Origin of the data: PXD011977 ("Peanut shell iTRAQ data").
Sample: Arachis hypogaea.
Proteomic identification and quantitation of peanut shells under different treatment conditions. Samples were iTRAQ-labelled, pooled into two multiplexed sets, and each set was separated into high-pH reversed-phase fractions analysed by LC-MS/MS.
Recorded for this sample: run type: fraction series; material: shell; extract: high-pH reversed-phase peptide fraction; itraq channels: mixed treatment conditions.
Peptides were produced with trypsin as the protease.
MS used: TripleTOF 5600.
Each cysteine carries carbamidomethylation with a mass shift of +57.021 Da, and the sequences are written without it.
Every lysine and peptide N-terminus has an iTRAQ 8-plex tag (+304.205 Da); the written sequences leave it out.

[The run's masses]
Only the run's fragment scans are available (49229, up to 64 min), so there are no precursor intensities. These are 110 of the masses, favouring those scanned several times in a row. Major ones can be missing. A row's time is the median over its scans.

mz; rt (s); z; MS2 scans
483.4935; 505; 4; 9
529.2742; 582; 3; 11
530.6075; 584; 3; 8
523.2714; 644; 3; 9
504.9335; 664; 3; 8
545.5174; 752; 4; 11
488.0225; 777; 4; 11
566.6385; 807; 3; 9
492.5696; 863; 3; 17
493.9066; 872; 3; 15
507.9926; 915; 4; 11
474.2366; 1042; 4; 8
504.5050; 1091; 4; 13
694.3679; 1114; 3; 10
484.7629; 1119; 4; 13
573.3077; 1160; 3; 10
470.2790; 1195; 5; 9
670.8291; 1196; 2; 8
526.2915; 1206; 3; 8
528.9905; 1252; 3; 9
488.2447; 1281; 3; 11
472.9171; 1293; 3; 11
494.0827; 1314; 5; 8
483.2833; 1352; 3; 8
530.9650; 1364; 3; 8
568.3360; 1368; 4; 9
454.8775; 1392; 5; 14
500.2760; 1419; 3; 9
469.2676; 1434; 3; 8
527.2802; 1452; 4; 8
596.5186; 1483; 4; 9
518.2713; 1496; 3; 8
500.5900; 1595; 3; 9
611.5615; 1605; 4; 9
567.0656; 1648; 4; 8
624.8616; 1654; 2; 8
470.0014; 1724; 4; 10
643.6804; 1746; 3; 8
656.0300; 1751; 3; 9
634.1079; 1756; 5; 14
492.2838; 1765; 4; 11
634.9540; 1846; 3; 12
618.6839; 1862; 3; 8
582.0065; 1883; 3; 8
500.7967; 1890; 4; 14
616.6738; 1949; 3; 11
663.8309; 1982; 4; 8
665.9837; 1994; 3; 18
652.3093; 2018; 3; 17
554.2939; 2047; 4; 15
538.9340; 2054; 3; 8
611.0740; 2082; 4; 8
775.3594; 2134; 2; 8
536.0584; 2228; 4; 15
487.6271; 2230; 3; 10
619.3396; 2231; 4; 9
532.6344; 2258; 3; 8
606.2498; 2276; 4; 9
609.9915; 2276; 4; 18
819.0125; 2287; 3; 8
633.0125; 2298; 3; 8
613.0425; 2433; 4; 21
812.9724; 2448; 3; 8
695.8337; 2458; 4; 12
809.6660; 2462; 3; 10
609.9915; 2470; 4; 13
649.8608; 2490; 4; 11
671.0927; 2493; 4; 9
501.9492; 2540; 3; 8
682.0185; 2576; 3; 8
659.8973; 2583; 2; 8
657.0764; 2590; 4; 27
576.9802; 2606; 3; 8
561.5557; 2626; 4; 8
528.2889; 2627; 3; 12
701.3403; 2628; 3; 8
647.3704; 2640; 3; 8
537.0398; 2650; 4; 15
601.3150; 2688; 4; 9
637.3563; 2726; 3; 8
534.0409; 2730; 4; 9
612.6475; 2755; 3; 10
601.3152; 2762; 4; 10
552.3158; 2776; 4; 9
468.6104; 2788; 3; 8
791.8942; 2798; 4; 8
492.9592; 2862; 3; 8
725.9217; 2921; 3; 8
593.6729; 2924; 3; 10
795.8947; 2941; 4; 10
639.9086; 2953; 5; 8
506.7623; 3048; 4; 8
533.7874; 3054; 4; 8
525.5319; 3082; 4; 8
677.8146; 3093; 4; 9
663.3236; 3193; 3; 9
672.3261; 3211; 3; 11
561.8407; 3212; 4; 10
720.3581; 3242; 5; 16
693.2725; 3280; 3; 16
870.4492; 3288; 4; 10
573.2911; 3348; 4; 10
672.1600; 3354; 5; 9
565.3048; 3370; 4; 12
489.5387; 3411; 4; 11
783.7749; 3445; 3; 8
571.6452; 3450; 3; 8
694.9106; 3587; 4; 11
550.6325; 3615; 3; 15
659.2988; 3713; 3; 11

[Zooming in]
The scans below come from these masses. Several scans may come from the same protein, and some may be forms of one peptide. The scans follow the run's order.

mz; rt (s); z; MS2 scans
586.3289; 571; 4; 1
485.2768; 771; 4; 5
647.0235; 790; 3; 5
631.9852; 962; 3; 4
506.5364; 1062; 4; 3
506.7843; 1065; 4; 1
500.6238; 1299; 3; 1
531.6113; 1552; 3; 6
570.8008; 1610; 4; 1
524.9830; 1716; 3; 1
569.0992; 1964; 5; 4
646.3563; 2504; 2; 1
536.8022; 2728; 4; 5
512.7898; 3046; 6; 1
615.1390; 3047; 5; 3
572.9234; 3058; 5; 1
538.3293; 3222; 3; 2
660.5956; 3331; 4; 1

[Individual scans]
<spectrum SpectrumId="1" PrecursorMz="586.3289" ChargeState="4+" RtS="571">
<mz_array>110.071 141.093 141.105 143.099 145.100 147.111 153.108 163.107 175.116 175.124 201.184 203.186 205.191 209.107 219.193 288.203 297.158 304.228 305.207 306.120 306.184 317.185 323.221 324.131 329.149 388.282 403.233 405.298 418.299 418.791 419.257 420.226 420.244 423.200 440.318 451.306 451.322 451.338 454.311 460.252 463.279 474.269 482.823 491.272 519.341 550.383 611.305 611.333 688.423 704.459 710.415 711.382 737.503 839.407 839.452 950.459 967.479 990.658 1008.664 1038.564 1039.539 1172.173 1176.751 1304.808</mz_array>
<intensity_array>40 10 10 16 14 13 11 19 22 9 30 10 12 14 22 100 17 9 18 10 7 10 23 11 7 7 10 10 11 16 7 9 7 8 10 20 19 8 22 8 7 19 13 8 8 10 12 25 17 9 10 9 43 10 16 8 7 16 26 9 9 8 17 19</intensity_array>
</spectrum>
Peptide: unidentified

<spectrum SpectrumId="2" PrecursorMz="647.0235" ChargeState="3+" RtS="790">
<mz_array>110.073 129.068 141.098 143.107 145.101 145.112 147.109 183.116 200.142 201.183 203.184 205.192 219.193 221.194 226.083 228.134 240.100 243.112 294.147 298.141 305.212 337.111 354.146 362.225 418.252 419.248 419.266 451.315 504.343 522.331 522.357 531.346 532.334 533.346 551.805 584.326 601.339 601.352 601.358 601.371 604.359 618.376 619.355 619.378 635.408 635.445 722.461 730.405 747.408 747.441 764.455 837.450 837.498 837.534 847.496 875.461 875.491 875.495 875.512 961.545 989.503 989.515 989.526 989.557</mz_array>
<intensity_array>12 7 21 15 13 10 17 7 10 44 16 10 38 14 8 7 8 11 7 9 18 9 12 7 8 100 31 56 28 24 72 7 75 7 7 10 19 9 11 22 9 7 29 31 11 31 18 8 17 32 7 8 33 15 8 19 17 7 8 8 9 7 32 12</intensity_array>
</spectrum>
Peptide: NLSQQNLN[+0.9840]SLAK
Conf.: confident
Could also be: -
Annotation:
  451.32 y1
  522.36 y2
  635.45 y3
  722.46 y4
  837.50 y5
  419.25 b1
  532.33 b2
  619.38 b3
  747.44 b4
  875.49 b5
  989.53 b6
  601.36 b3-H2O
  730.41 b4-NH3
  504.34 a2
  847.50 a5
  961.55 a6
  200.14 internal NL-CO
  228.13 internal NL
  243.11 internal QN
  305.21 whole tag
  533.35 b2 iso1

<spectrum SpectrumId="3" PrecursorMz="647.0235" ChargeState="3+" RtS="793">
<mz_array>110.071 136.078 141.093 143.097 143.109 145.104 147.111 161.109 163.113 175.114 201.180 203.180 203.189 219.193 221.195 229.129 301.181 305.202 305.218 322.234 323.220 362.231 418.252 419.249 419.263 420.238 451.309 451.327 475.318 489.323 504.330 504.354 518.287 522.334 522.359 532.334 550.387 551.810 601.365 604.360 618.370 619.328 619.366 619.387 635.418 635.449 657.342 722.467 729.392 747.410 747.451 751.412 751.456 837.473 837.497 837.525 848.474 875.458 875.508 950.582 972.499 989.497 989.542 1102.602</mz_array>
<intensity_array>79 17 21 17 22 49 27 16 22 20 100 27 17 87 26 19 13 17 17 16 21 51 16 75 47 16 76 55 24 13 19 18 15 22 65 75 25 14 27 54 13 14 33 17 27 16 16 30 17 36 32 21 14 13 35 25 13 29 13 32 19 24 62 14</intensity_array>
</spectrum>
The same precursor as scan 2 and at about the same time. Shared peaks include that scan's b3, b5, b6, y1, y2, y3, y4 and y5.
Peptide: NLSQQNLN[+0.9840]SLAK
Conf.: confident
Could also be: -
Annotation:
  451.31 y1
  522.36 y2
  635.45 y3
  722.47 y4
  837.50 y5
  950.58 y6
  419.25 b1
  532.33 b2
  619.37 b3
  747.41 b4
  875.51 b5
  989.54 b6
  1102.60 b7
  601.37 b3-H2O
  729.39 b4-H2O
  972.50 b6-NH3
  504.35 a2

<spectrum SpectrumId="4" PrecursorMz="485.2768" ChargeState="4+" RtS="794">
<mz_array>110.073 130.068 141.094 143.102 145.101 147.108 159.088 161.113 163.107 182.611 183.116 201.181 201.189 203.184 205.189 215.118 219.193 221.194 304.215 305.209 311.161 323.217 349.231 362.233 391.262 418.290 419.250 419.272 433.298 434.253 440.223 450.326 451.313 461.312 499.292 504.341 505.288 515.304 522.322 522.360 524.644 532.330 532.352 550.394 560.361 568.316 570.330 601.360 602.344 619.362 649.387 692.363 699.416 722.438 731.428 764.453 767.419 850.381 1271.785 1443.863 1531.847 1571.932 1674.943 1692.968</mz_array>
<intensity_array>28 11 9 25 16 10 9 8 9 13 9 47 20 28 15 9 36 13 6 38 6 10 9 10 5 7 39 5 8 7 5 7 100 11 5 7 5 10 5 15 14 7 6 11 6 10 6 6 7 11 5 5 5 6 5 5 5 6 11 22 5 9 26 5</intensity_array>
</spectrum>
Against scan 2, this peptide measures about 0.97 Da lighter. Recurring here: that scan's b1, b2, b3 and y1.
Peptide: NLSQQNLNSLAK
Conf.: probable
Could also be: -
Annotation:
  451.31 y1
  419.25 b1
  532.33 b2
  619.36 b3
  433.30 y1-H2O
  515.30 b2-NH3
  601.36 b3-H2O
  602.34 b3-NH3
  504.34 a2
  305.21 whole tag

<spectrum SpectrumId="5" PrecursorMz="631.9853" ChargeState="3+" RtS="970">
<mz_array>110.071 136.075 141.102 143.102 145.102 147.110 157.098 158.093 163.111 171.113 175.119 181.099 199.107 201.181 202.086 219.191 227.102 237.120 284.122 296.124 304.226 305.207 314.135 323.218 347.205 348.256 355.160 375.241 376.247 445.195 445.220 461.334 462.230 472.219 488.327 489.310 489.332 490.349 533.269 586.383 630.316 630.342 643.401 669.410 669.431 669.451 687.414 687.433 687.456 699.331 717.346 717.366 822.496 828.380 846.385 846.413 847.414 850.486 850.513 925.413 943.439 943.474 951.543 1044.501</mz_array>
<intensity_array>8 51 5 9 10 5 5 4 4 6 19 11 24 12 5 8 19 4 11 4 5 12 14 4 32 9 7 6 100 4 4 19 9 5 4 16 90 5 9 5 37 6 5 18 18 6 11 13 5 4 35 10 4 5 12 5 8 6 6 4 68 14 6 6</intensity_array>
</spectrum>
Peptide: ALPTYTPESPADATR
Conf.: confident
Could also be: -
Annotation:
  175.12 y1
  347.21 y3
  462.23 y4
  533.27 y5
  630.32 y6
  717.35 y7
  846.39 y8
  943.44 y9
  472.22 y9++
  1044.50 y10
  376.25 b1
  489.33 b2
  586.38 b3
  687.43 b4
  850.49 b5
  951.54 b6
  158.09 y1-NH3
  445.20 y4-NH3
  699.33 y7-H2O
  828.38 y8-H2O
  925.41 y9-H2O
  669.43 b4-H2O
  348.26 a1
  461.33 a2
  822.50 a5
  171.11 internal PT-CO
  181.10 internal PT-H2O
  199.11 internal PT
  227.10 internal PE
  284.12 internal PAD
  296.12 internal PES-H2O
  314.14 internal PES
  355.16 internal PADA
  136.08 imm Y
  305.21 whole tag

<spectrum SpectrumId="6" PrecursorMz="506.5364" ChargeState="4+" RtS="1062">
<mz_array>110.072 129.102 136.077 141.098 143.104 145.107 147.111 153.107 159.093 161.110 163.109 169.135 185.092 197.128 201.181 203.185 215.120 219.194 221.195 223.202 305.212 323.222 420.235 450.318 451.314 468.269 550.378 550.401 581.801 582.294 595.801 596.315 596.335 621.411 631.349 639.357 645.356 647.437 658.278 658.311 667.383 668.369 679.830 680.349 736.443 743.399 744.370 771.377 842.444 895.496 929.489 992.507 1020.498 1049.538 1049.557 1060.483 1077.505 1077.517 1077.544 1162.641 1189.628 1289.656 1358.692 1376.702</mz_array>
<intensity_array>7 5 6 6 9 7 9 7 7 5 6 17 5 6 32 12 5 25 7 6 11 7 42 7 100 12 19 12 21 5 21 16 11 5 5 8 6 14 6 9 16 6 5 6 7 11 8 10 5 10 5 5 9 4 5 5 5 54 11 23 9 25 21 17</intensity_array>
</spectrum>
Peptide: DWREEGIVSPVK
Conf.: confident
Could also be: -
Annotation:
  451.31 y1
  550.38 y2
  647.44 y3
  631.35 y9++
  420.24 b1
  1020.50 b5
  1077.52 b6
  595.80 b7++
  1289.66 b8
  1376.70 b9
  1060.48 b6-NH3
  1358.69 b9-H2O
  680.35 b9-NH3++
  992.51 a5
  169.14 internal PV-CO
  185.09 internal SP
  197.13 internal PV
  159.09 imm W
  305.21 whole tag

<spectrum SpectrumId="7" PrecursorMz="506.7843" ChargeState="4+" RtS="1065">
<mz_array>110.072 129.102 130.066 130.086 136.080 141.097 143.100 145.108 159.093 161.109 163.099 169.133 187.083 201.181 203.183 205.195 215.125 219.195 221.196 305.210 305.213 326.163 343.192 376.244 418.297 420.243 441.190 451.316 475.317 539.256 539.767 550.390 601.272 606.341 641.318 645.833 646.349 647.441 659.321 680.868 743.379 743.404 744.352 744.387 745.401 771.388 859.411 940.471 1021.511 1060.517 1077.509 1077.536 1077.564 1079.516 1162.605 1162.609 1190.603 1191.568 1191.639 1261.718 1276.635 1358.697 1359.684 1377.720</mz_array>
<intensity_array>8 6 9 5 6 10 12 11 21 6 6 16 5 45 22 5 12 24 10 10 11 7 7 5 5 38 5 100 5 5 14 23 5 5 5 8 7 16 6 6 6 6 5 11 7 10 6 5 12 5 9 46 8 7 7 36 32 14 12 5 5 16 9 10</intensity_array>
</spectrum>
Peptide: DWREEGIVSPVK selected as M+1
Conf.: confident
Could also be: -
Annotation:
  451.32 y1
  550.39 y2
  647.44 y3
  1261.72 y9
  420.24 b1
  606.34 b2
  1077.54 b6
  539.26 b6++
  1190.60 b7
  744.39 b3-H2O
  745.40 b3-NH3
  1060.52 b6-NH3
  1358.70 b9-H2O
  1359.68 b9-NH3
  1162.61 a7
  343.19 internal WR
  601.27 internal WREE
  159.09 imm W
  305.21 whole tag
  539.77 b6++ iso1

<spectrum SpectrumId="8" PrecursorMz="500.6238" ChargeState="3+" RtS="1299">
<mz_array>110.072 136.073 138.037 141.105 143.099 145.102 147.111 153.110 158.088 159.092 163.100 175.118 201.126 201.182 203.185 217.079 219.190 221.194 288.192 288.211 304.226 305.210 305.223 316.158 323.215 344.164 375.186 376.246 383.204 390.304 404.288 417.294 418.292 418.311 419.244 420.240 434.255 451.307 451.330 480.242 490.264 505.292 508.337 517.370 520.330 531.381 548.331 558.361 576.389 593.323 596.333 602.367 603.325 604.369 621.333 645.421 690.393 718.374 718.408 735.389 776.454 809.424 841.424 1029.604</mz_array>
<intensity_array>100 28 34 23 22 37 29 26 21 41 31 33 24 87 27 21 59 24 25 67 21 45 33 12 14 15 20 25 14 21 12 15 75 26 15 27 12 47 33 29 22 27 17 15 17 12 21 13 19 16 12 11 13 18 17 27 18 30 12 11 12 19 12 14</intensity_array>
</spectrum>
Peptide: LINHPAFDLR
Conf.: confident
Could also be: -
Annotation:
  175.12 y1
  288.21 y2
  621.33 y5
  718.37 y6
  418.29 b1
  531.38 b2
  645.42 b3
  158.09 y1-NH3
  603.33 y5-H2O
  390.30 a1
  316.16 internal PAF
  110.07 imm H
  305.21 whole tag

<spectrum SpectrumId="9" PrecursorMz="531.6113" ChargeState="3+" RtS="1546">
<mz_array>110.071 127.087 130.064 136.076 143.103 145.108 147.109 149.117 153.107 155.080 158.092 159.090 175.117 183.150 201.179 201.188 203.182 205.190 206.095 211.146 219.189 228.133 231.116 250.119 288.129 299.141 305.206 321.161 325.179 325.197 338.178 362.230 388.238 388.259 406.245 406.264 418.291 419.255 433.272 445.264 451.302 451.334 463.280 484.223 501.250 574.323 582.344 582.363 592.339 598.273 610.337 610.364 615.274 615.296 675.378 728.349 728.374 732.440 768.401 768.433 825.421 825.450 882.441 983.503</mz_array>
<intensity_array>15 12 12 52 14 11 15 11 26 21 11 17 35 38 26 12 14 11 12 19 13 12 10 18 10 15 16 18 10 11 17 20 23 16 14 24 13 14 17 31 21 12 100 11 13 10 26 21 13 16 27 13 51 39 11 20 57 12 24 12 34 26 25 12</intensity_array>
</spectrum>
Peptide: TGFTGPLNYYR
Conf.: confident
Could also be: -
Annotation:
  175.12 y1
  338.18 y2
  501.25 y3
  615.30 y4
  728.37 y5
  825.42 y6
  882.44 y7
  983.50 y8
  406.26 b1
  463.28 b2
  610.34 b3
  768.43 b5
  158.09 y1-NH3
  321.16 y2-NH3
  484.22 y3-NH3
  598.27 y4-NH3
  445.26 b2-H2O
  592.34 b3-H2O
  582.36 a3
  127.09 internal GP-CO
  155.08 internal GP
  183.15 internal PL-CO
  211.15 internal PL
  228.13 internal LN
  136.08 imm Y

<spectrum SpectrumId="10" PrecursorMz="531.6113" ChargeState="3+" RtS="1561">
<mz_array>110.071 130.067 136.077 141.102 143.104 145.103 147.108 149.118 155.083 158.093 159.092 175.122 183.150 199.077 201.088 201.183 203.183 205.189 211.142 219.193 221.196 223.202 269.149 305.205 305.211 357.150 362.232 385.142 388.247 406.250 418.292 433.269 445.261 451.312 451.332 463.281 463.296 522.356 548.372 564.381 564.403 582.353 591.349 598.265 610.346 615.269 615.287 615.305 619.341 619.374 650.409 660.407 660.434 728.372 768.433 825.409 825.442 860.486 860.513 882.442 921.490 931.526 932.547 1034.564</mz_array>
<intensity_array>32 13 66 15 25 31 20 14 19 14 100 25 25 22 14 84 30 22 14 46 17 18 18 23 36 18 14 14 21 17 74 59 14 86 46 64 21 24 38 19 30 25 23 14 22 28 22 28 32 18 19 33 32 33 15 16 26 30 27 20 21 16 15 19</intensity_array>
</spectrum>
The same precursor as scan 9 and at about the same time. Shared peaks include that scan's b2, b3, b5, y1, y4, y5, y6 and y7.
Peptide: TGFTGPLNYYR
Conf.: confident
Could also be: -
Annotation:
  175.12 y1
  615.29 y4
  728.37 y5
  825.41 y6
  882.44 y7
  406.25 b1
  463.28 b2
  610.35 b3
  768.43 b5
  158.09 y1-NH3
  598.27 y4-NH3
  445.26 b2-H2O
  582.35 a3
  136.08 imm Y
  305.21 whole tag

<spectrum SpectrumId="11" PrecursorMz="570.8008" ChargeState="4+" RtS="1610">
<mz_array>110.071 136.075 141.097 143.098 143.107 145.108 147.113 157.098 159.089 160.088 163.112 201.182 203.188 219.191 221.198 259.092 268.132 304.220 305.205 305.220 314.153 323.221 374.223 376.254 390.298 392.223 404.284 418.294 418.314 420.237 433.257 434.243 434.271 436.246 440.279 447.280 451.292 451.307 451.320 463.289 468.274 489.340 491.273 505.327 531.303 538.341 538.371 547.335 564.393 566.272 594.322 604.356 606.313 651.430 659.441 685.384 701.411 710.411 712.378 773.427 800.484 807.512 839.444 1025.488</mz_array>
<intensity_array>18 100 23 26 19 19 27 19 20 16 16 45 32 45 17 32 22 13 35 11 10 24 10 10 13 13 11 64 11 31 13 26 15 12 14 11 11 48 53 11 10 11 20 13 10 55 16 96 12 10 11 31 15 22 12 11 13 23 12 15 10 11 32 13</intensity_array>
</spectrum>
Peptide: LEYEEGPSTYGVLSK
Conf.: confident
Could also be: -
Annotation:
  451.32 y1
  538.34 y2
  651.43 y3
  807.51 y5
  418.29 b1
  547.34 b2
  710.41 b3
  839.44 b4
  1025.49 b6
  712.38 y11-H2O++
  390.30 a1
  136.08 imm Y

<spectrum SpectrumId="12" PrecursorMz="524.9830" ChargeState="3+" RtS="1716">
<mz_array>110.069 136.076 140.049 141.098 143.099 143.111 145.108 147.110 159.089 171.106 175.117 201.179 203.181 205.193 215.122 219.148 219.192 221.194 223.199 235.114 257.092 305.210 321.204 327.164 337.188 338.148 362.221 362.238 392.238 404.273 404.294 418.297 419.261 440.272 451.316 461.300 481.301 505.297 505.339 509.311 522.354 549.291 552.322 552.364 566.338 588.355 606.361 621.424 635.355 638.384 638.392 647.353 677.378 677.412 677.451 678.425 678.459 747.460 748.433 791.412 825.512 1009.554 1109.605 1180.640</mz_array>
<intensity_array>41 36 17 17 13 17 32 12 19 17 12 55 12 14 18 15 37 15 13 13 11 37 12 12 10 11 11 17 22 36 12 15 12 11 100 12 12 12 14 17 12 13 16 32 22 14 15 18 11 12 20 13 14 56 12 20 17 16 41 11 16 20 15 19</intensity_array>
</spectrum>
Peptide: SLTAAFGGLK
Conf.: confident
Could also be: -
Annotation:
  451.32 y1
  621.42 y3
  678.46 y4
  825.51 y5
  392.24 b1
  505.34 b2
  606.36 b3
  677.41 b4
  748.43 b5
  1009.55 b8
  440.27 y6-NH3++
  588.36 b3-H2O
  305.21 whole tag
  678.43 b4 iso1

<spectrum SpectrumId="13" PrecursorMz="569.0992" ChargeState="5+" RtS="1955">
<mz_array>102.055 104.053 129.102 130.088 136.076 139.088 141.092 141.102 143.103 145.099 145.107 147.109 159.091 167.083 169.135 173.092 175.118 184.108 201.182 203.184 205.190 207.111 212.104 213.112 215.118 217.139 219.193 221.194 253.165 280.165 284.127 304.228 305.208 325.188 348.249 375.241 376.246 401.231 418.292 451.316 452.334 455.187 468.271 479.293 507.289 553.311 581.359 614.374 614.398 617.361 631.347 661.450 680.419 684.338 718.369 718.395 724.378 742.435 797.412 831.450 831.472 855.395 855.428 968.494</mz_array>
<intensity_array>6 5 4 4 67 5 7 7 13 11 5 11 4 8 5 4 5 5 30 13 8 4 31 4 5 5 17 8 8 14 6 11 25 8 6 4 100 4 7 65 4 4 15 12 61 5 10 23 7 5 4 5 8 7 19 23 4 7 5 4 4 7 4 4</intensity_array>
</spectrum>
Peptide: AMPNILMLRPADGNETAGAYK
Conf.: probable
Could also be: -
Annotation:
  451.32 y1
  614.37 y2
  742.44 y4
  376.25 b1
  507.29 b2
  718.40 b4
  831.47 b5
  348.25 a1
  479.29 a2
  145.10 internal TA-CO
  173.09 internal TA
  184.11 internal PN-CO
  212.10 internal PN
  284.13 internal PAD
  325.19 internal PNI
  401.23 internal MLR
  455.19 internal PADGN
  102.06 imm E
  104.05 imm M
  136.08 imm Y
  305.21 whole tag

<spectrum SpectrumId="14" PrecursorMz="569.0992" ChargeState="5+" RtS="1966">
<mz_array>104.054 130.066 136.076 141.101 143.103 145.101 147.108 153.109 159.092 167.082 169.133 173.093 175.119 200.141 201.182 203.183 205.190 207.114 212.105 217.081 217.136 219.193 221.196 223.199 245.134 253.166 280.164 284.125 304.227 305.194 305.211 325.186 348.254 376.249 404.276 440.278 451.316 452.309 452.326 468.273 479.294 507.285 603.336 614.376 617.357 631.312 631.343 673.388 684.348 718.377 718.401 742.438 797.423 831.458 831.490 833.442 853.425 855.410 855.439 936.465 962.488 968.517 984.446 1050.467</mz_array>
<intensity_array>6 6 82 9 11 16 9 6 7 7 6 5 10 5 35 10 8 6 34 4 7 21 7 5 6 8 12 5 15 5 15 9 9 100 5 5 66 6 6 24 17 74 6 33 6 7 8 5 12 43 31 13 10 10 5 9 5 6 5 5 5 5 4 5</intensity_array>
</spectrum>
Same precursor as scan 13 and at about the same time. Shared peaks include scan 13's b1, b2, b5, y1, y2 and y4.
Peptide: AMPNILMLRPADGNETAGAYK
Conf.: probable
Could also be: -
Annotation:
  451.32 y1
  614.38 y2
  742.44 y4
  376.25 b1
  507.29 b2
  718.38 b4
  831.46 b5
  348.25 a1
  479.29 a2
  173.09 internal TA
  212.11 internal PN
  217.14 internal LM-CO
  245.13 internal LM
  284.13 internal PAD
  325.19 internal PNI
  104.05 imm M
  136.08 imm Y
  305.21 whole tag
  452.33 y1 iso1

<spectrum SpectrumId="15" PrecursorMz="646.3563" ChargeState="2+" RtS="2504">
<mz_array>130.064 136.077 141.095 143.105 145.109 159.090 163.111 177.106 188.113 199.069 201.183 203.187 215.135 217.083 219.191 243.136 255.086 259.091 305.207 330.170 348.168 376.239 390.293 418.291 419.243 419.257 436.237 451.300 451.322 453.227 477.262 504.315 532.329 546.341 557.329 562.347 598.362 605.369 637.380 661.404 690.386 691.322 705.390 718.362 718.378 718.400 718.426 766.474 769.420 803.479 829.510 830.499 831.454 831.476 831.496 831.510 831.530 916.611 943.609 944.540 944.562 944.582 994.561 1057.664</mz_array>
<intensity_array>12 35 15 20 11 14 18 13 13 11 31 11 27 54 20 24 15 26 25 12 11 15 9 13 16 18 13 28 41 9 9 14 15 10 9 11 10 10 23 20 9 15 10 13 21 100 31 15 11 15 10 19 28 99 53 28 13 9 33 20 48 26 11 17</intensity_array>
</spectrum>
Peptide: NIDALLLES
Conf.: probable
Could also be: -
Annotation:
  348.17 y3
  419.26 b1
  532.33 b2
  718.40 b4
  831.50 b5
  944.56 b6
  1057.66 b7
  217.08 y2-H2O
  330.17 y3-H2O
  803.48 a5
  637.38 precursor-H2O++
  305.21 whole tag

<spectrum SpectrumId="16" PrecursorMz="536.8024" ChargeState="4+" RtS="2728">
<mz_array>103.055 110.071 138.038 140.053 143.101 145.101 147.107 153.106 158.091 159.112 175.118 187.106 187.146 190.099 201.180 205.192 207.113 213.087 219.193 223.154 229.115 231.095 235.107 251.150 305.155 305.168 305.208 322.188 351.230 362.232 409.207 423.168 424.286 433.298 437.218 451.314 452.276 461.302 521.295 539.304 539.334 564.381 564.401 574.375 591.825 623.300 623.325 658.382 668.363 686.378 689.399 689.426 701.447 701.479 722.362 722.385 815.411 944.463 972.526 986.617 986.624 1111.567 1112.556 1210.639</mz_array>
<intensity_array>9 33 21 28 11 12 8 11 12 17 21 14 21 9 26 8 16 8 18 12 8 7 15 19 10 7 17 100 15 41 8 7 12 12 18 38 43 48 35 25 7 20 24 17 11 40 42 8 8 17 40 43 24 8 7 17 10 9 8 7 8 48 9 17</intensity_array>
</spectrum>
Peptide: FSFEETIATLHLK
Conf.: confident
Could also be: -
Annotation:
  451.31 y1
  564.40 y2
  701.45 y3
  351.23 y3++
  986.62 y6
  452.28 b1
  539.30 b2
  686.38 b3
  815.41 b4
  944.46 b5
  433.30 y1-H2O
  521.30 b2-H2O
  668.36 b3-H2O
  424.29 a1
  658.38 a3
  110.07 imm H
  305.21 whole tag

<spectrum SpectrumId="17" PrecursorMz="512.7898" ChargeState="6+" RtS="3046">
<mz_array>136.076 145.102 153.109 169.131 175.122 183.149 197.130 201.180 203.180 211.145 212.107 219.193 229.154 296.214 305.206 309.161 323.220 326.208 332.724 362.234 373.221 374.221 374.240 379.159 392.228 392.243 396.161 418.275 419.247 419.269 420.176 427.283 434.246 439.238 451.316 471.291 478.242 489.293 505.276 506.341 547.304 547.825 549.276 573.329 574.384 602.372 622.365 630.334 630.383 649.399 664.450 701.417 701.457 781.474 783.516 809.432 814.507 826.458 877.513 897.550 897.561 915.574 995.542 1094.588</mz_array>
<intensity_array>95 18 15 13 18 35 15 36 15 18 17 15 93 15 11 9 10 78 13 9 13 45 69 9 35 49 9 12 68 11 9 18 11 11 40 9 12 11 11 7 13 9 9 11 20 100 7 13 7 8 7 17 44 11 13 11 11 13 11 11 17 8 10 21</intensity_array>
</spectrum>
Peptide: NPNPVPIPLIDINYLVESDGRK
Conf.: probable
Could also be: -
Annotation:
  451.32 y1
  664.45 y3
  332.72 y3++
  995.54 y6
  1094.59 y7
  547.83 y7++
  419.25 b1
  630.33 b3
  826.46 b5
  809.43 b5-NH3
  602.37 a3
  505.28 internal PNPVP
  136.08 imm Y
  305.21 whole tag

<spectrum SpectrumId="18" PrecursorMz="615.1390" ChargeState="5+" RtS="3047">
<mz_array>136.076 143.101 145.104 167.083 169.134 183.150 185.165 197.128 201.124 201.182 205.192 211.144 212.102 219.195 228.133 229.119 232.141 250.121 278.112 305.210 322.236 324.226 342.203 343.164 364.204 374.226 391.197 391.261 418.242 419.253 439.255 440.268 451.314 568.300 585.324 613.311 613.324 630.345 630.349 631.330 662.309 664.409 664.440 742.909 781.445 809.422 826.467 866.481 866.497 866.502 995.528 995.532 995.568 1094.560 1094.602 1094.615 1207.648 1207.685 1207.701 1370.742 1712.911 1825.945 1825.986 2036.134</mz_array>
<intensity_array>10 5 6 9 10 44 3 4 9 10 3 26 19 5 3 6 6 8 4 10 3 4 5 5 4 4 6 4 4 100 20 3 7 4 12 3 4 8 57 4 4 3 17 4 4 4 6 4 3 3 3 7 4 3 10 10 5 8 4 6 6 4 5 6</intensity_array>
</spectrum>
The same neutral mass as scan 17, at another charge and at about the same time. The peaks in common include scan 17's b1, b3, b5, y1, y3 and y6.
Peptide: NPNPVPIPLIDINYLVESDGRK
Conf.: confident
Could also be: -
Annotation:
  451.31 y1
  664.44 y3
  866.50 y5
  995.53 y6
  1094.62 y7
  1207.70 y8
  1370.74 y9
  742.91 y10++
  1712.91 y12
  1825.99 y13
  2036.13 y15
  419.25 b1
  630.35 b3
  826.47 b5
  613.32 b3-NH3
  809.42 b5-NH3
  391.26 a1
  169.13 internal PV-CO
  183.15 internal PI-CO
  197.13 internal PV
  201.12 internal ID-CO
  211.14 internal PI
  212.10 internal PN
  228.13 internal IN
  229.12 internal ID
  250.12 internal NY-CO
  278.11 internal NY
  324.23 internal IPL
  342.20 internal LID
  343.16 internal DIN
  391.20 internal INY
  439.26 internal PLID
  136.08 imm Y
  305.21 whole tag

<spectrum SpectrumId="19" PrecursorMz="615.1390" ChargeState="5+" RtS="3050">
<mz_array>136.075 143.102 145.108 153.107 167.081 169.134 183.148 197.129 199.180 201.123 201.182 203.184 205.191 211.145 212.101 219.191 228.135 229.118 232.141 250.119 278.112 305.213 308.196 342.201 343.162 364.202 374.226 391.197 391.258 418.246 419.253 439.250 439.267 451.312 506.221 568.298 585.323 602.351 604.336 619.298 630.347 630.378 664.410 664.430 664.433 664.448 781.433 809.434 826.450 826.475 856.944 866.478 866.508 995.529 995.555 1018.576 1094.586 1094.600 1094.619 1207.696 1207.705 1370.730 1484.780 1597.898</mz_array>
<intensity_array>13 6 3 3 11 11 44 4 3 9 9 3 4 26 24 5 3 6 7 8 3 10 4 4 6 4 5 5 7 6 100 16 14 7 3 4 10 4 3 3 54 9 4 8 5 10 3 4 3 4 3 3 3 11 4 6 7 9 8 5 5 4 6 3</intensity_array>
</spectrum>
Same precursor as scan 18 and at about the same time. Recurring here: scan 18's b5, y1, y3, y5, y6, y7, y8 and y9.
Peptide: NPNPVPIPLIDINYLVESDGRK
Conf.: confident
Could also be: -
Annotation:
  451.31 y1
  664.43 y3
  866.51 y5
  995.56 y6
  1094.62 y7
  1207.70 y8
  604.34 y8++
  1370.73 y9
  1484.78 y10
  1597.90 y11
  856.94 y12++
  1018.58 y15++
  419.25 b1
  630.35 b3
  826.48 b5
  809.43 b5-NH3
  391.26 a1
  602.35 a3
  169.13 internal PV-CO
  183.15 internal PI-CO
  197.13 internal PV
  201.12 internal ID-CO
  211.15 internal PI
  212.10 internal PN
  228.14 internal IN
  229.12 internal ID
  250.12 internal NY-CO
  278.11 internal NY
  308.20 internal PIP
  342.20 internal LID
  343.16 internal DIN
  391.20 internal INY
  439.25 internal PLID
  506.22 internal DINY
  136.08 imm Y
  305.21 whole tag

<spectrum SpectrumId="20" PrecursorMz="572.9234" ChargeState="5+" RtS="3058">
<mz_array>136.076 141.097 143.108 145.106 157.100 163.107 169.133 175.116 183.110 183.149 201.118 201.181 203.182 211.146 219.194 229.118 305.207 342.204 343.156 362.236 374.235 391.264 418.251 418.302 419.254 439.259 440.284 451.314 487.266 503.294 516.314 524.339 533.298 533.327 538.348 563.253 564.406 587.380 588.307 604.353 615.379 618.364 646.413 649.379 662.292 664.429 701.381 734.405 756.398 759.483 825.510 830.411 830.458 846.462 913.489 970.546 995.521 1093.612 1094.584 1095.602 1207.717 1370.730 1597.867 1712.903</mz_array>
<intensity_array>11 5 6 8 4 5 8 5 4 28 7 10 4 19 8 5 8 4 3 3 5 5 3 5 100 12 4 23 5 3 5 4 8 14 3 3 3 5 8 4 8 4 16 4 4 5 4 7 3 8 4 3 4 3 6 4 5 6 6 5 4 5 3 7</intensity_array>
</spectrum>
Against scan 18, this peptide measures about 211.08 Da lighter. Recurring here: that scan's b1, y1, y3, y6, y8, y9 and y12. Shifted by that mass: that scan's b5 to 615.38 (b3 here).
Peptide: NPVPIPLIDINYLVESDGRK
Conf.: confident
Could also be: -
Annotation:
  451.31 y1
  664.43 y3
  995.52 y6
  1094.58 y7
  1207.72 y8
  604.35 y8++
  1370.73 y9
  1597.87 y11
  533.30 y11+++
  1712.90 y12
  913.49 y13++
  419.25 b1
  516.31 b2
  615.38 b3
  825.51 b5
  734.41 y10-NH3++
  391.26 a1
  587.38 a3
  183.15 internal PI-CO
  201.12 internal ID-CO
  211.15 internal PI
  229.12 internal ID
  342.20 internal LID
  343.16 internal DIN
  439.26 internal PLID
  649.38 internal PIPLID
  136.08 imm Y
  305.21 whole tag
  1095.60 y7 iso1

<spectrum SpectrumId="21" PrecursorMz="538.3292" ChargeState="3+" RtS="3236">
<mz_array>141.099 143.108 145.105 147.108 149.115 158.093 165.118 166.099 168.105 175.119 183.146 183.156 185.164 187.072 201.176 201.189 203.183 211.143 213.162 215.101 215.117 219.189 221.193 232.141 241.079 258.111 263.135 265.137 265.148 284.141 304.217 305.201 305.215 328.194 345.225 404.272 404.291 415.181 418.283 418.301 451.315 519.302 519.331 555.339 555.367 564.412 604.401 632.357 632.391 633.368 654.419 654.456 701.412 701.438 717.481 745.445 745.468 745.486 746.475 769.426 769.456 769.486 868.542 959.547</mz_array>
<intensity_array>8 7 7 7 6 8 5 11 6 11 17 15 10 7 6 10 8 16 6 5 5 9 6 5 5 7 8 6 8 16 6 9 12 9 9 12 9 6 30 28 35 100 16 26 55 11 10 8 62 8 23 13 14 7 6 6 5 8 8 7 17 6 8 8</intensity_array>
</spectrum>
Peptide: VDLIVDVPILGR
Conf.: confident
Could also be: -
Annotation:
  175.12 y1
  232.14 y2
  345.23 y3
  555.37 y5
  654.42 y6
  769.46 y7
  868.54 y8
  404.27 b1
  519.30 b2
  632.39 b3
  745.47 b4
  959.55 b6
  158.09 y1-NH3
  215.12 y2-NH3
  328.19 y3-NH3
  604.40 a3
  717.48 a4
  183.15 internal PI-CO
  185.16 internal IV-CO
  211.14 internal PI
  213.16 internal IV
  215.10 internal VD
  305.22 whole tag

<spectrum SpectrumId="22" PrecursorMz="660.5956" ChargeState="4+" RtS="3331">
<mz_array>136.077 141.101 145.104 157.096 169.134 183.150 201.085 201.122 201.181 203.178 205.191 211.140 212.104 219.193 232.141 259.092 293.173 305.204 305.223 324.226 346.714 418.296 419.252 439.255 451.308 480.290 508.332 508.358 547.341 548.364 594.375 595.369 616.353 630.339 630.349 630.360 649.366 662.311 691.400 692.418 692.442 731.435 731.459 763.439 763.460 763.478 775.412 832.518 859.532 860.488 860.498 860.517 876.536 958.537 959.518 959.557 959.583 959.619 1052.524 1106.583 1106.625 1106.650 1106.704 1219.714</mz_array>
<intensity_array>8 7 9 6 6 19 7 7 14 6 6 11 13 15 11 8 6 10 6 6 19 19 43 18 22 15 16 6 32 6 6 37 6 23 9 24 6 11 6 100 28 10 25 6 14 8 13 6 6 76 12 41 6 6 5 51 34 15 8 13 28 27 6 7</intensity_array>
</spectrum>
Relative to scan 18, this peptide measures about 432.31 Da lighter. Recurring here: scan 18's b1 and b3. Shifted by that mass: that scan's y3 to 232.14 (y2 here), y7 to 662.31 (y6 here), y8 to 775.41 (y7 here).
Peptide: NPNPVPIPLIDINYLVESDGR
Conf.: probable
Could also be: -
Annotation:
  232.14 y2
  662.31 y6
  775.41 y7
  1052.52 y9
  419.25 b1
  630.35 b3
  136.08 imm Y
Probably mixed in: LELAEVFLAPSGK, charge 3, m/z 661.38; its peaks: y2 508.33, b2 547.34, y3 595.37, y4 692.42, b4 731.46, y5 763.46, b5 860.50, y6 876.54, b6 959.58, b7 1106.65, b8 1219.71

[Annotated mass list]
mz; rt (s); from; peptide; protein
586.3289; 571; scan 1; not assigned; -
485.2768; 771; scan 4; NLSQQNLNSLAK; transketolase (A0A444XUY6)
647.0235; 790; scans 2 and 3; NLSQQNLN[+0.9840]SLAK; transketolase (A0A444XUY6)
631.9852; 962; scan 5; ALPTYTPESPADATR; transketolase (A0A444XUY6)
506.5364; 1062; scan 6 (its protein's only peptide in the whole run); DWREEGIVSPVK; Cysteine proteinase (A0A445EPK8) (rests on one peptide)
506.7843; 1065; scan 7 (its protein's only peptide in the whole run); DWREEGIVSPVK selected as M+1; Cysteine proteinase (A0A445EPK8) (rests on one peptide)
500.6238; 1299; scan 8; LINHPAFDLR; Puromycin-sensitive aminopeptidase (A0A445DU18)
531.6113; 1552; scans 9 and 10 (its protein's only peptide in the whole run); TGFTGPLNYYR; soluble epoxide hydrolase (A0A444YJP7) (rests on one peptide)
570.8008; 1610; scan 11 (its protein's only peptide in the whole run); LEYEEGPSTYGVLSK; Peptidase A1 domain-containing protein (A0A445ANX3) (rests on one peptide)
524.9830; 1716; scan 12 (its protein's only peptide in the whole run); SLTAAFGGLK; SNARE-interacting protein KEULE (A0A444WQL2) (rests on one peptide)
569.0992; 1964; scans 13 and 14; AMPNILMLRPADGNETAGAYK; transketolase (A0A444XUY6)
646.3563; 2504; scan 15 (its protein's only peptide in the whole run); NIDALLLES; Fe2OG dioxygenase domain-containing protein (A0A445AM76) (rests on one peptide)
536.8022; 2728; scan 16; FSFEETIATLHLK; Water stress and hypersensitive response domain-containing protein (A0A445A9D6)
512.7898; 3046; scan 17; NPNPVPIPLIDINYLVESDGRK; Water stress and hypersensitive response domain-containing protein (A0A445A9D6)
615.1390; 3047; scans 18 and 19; NPNPVPIPLIDINYLVESDGRK; Water stress and hypersensitive response domain-containing protein (A0A445A9D6)
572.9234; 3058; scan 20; NPVPIPLIDINYLVESDGRK; Water stress and hypersensitive response domain-containing protein (A0A445A9D6)
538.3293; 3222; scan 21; VDLIVDVPILGR; Water stress and hypersensitive response domain-containing protein (A0A445A9D6)
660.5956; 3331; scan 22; NPNPVPIPLIDINYLVESDGR; Water stress and hypersensitive response domain-containing protein (A0A445A9D6)

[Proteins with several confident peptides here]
- Scans 2, 3, 4, 5, 13 and 14: 3 peptides of transketolase (Ahy_B09g099515, A0A444XUY6). These scans cover residues 440-466 and 582-602 of its 761 residues.
- Scans 16, 17, 18, 19, 20, 21 and 22: 5 peptides of Water stress and hypersensitive response domain-containing protein (Ahy_B03g068344, A0A445A9D6). These scans cover residues 83-104, 154-165 and 194-206 of its 323 residues.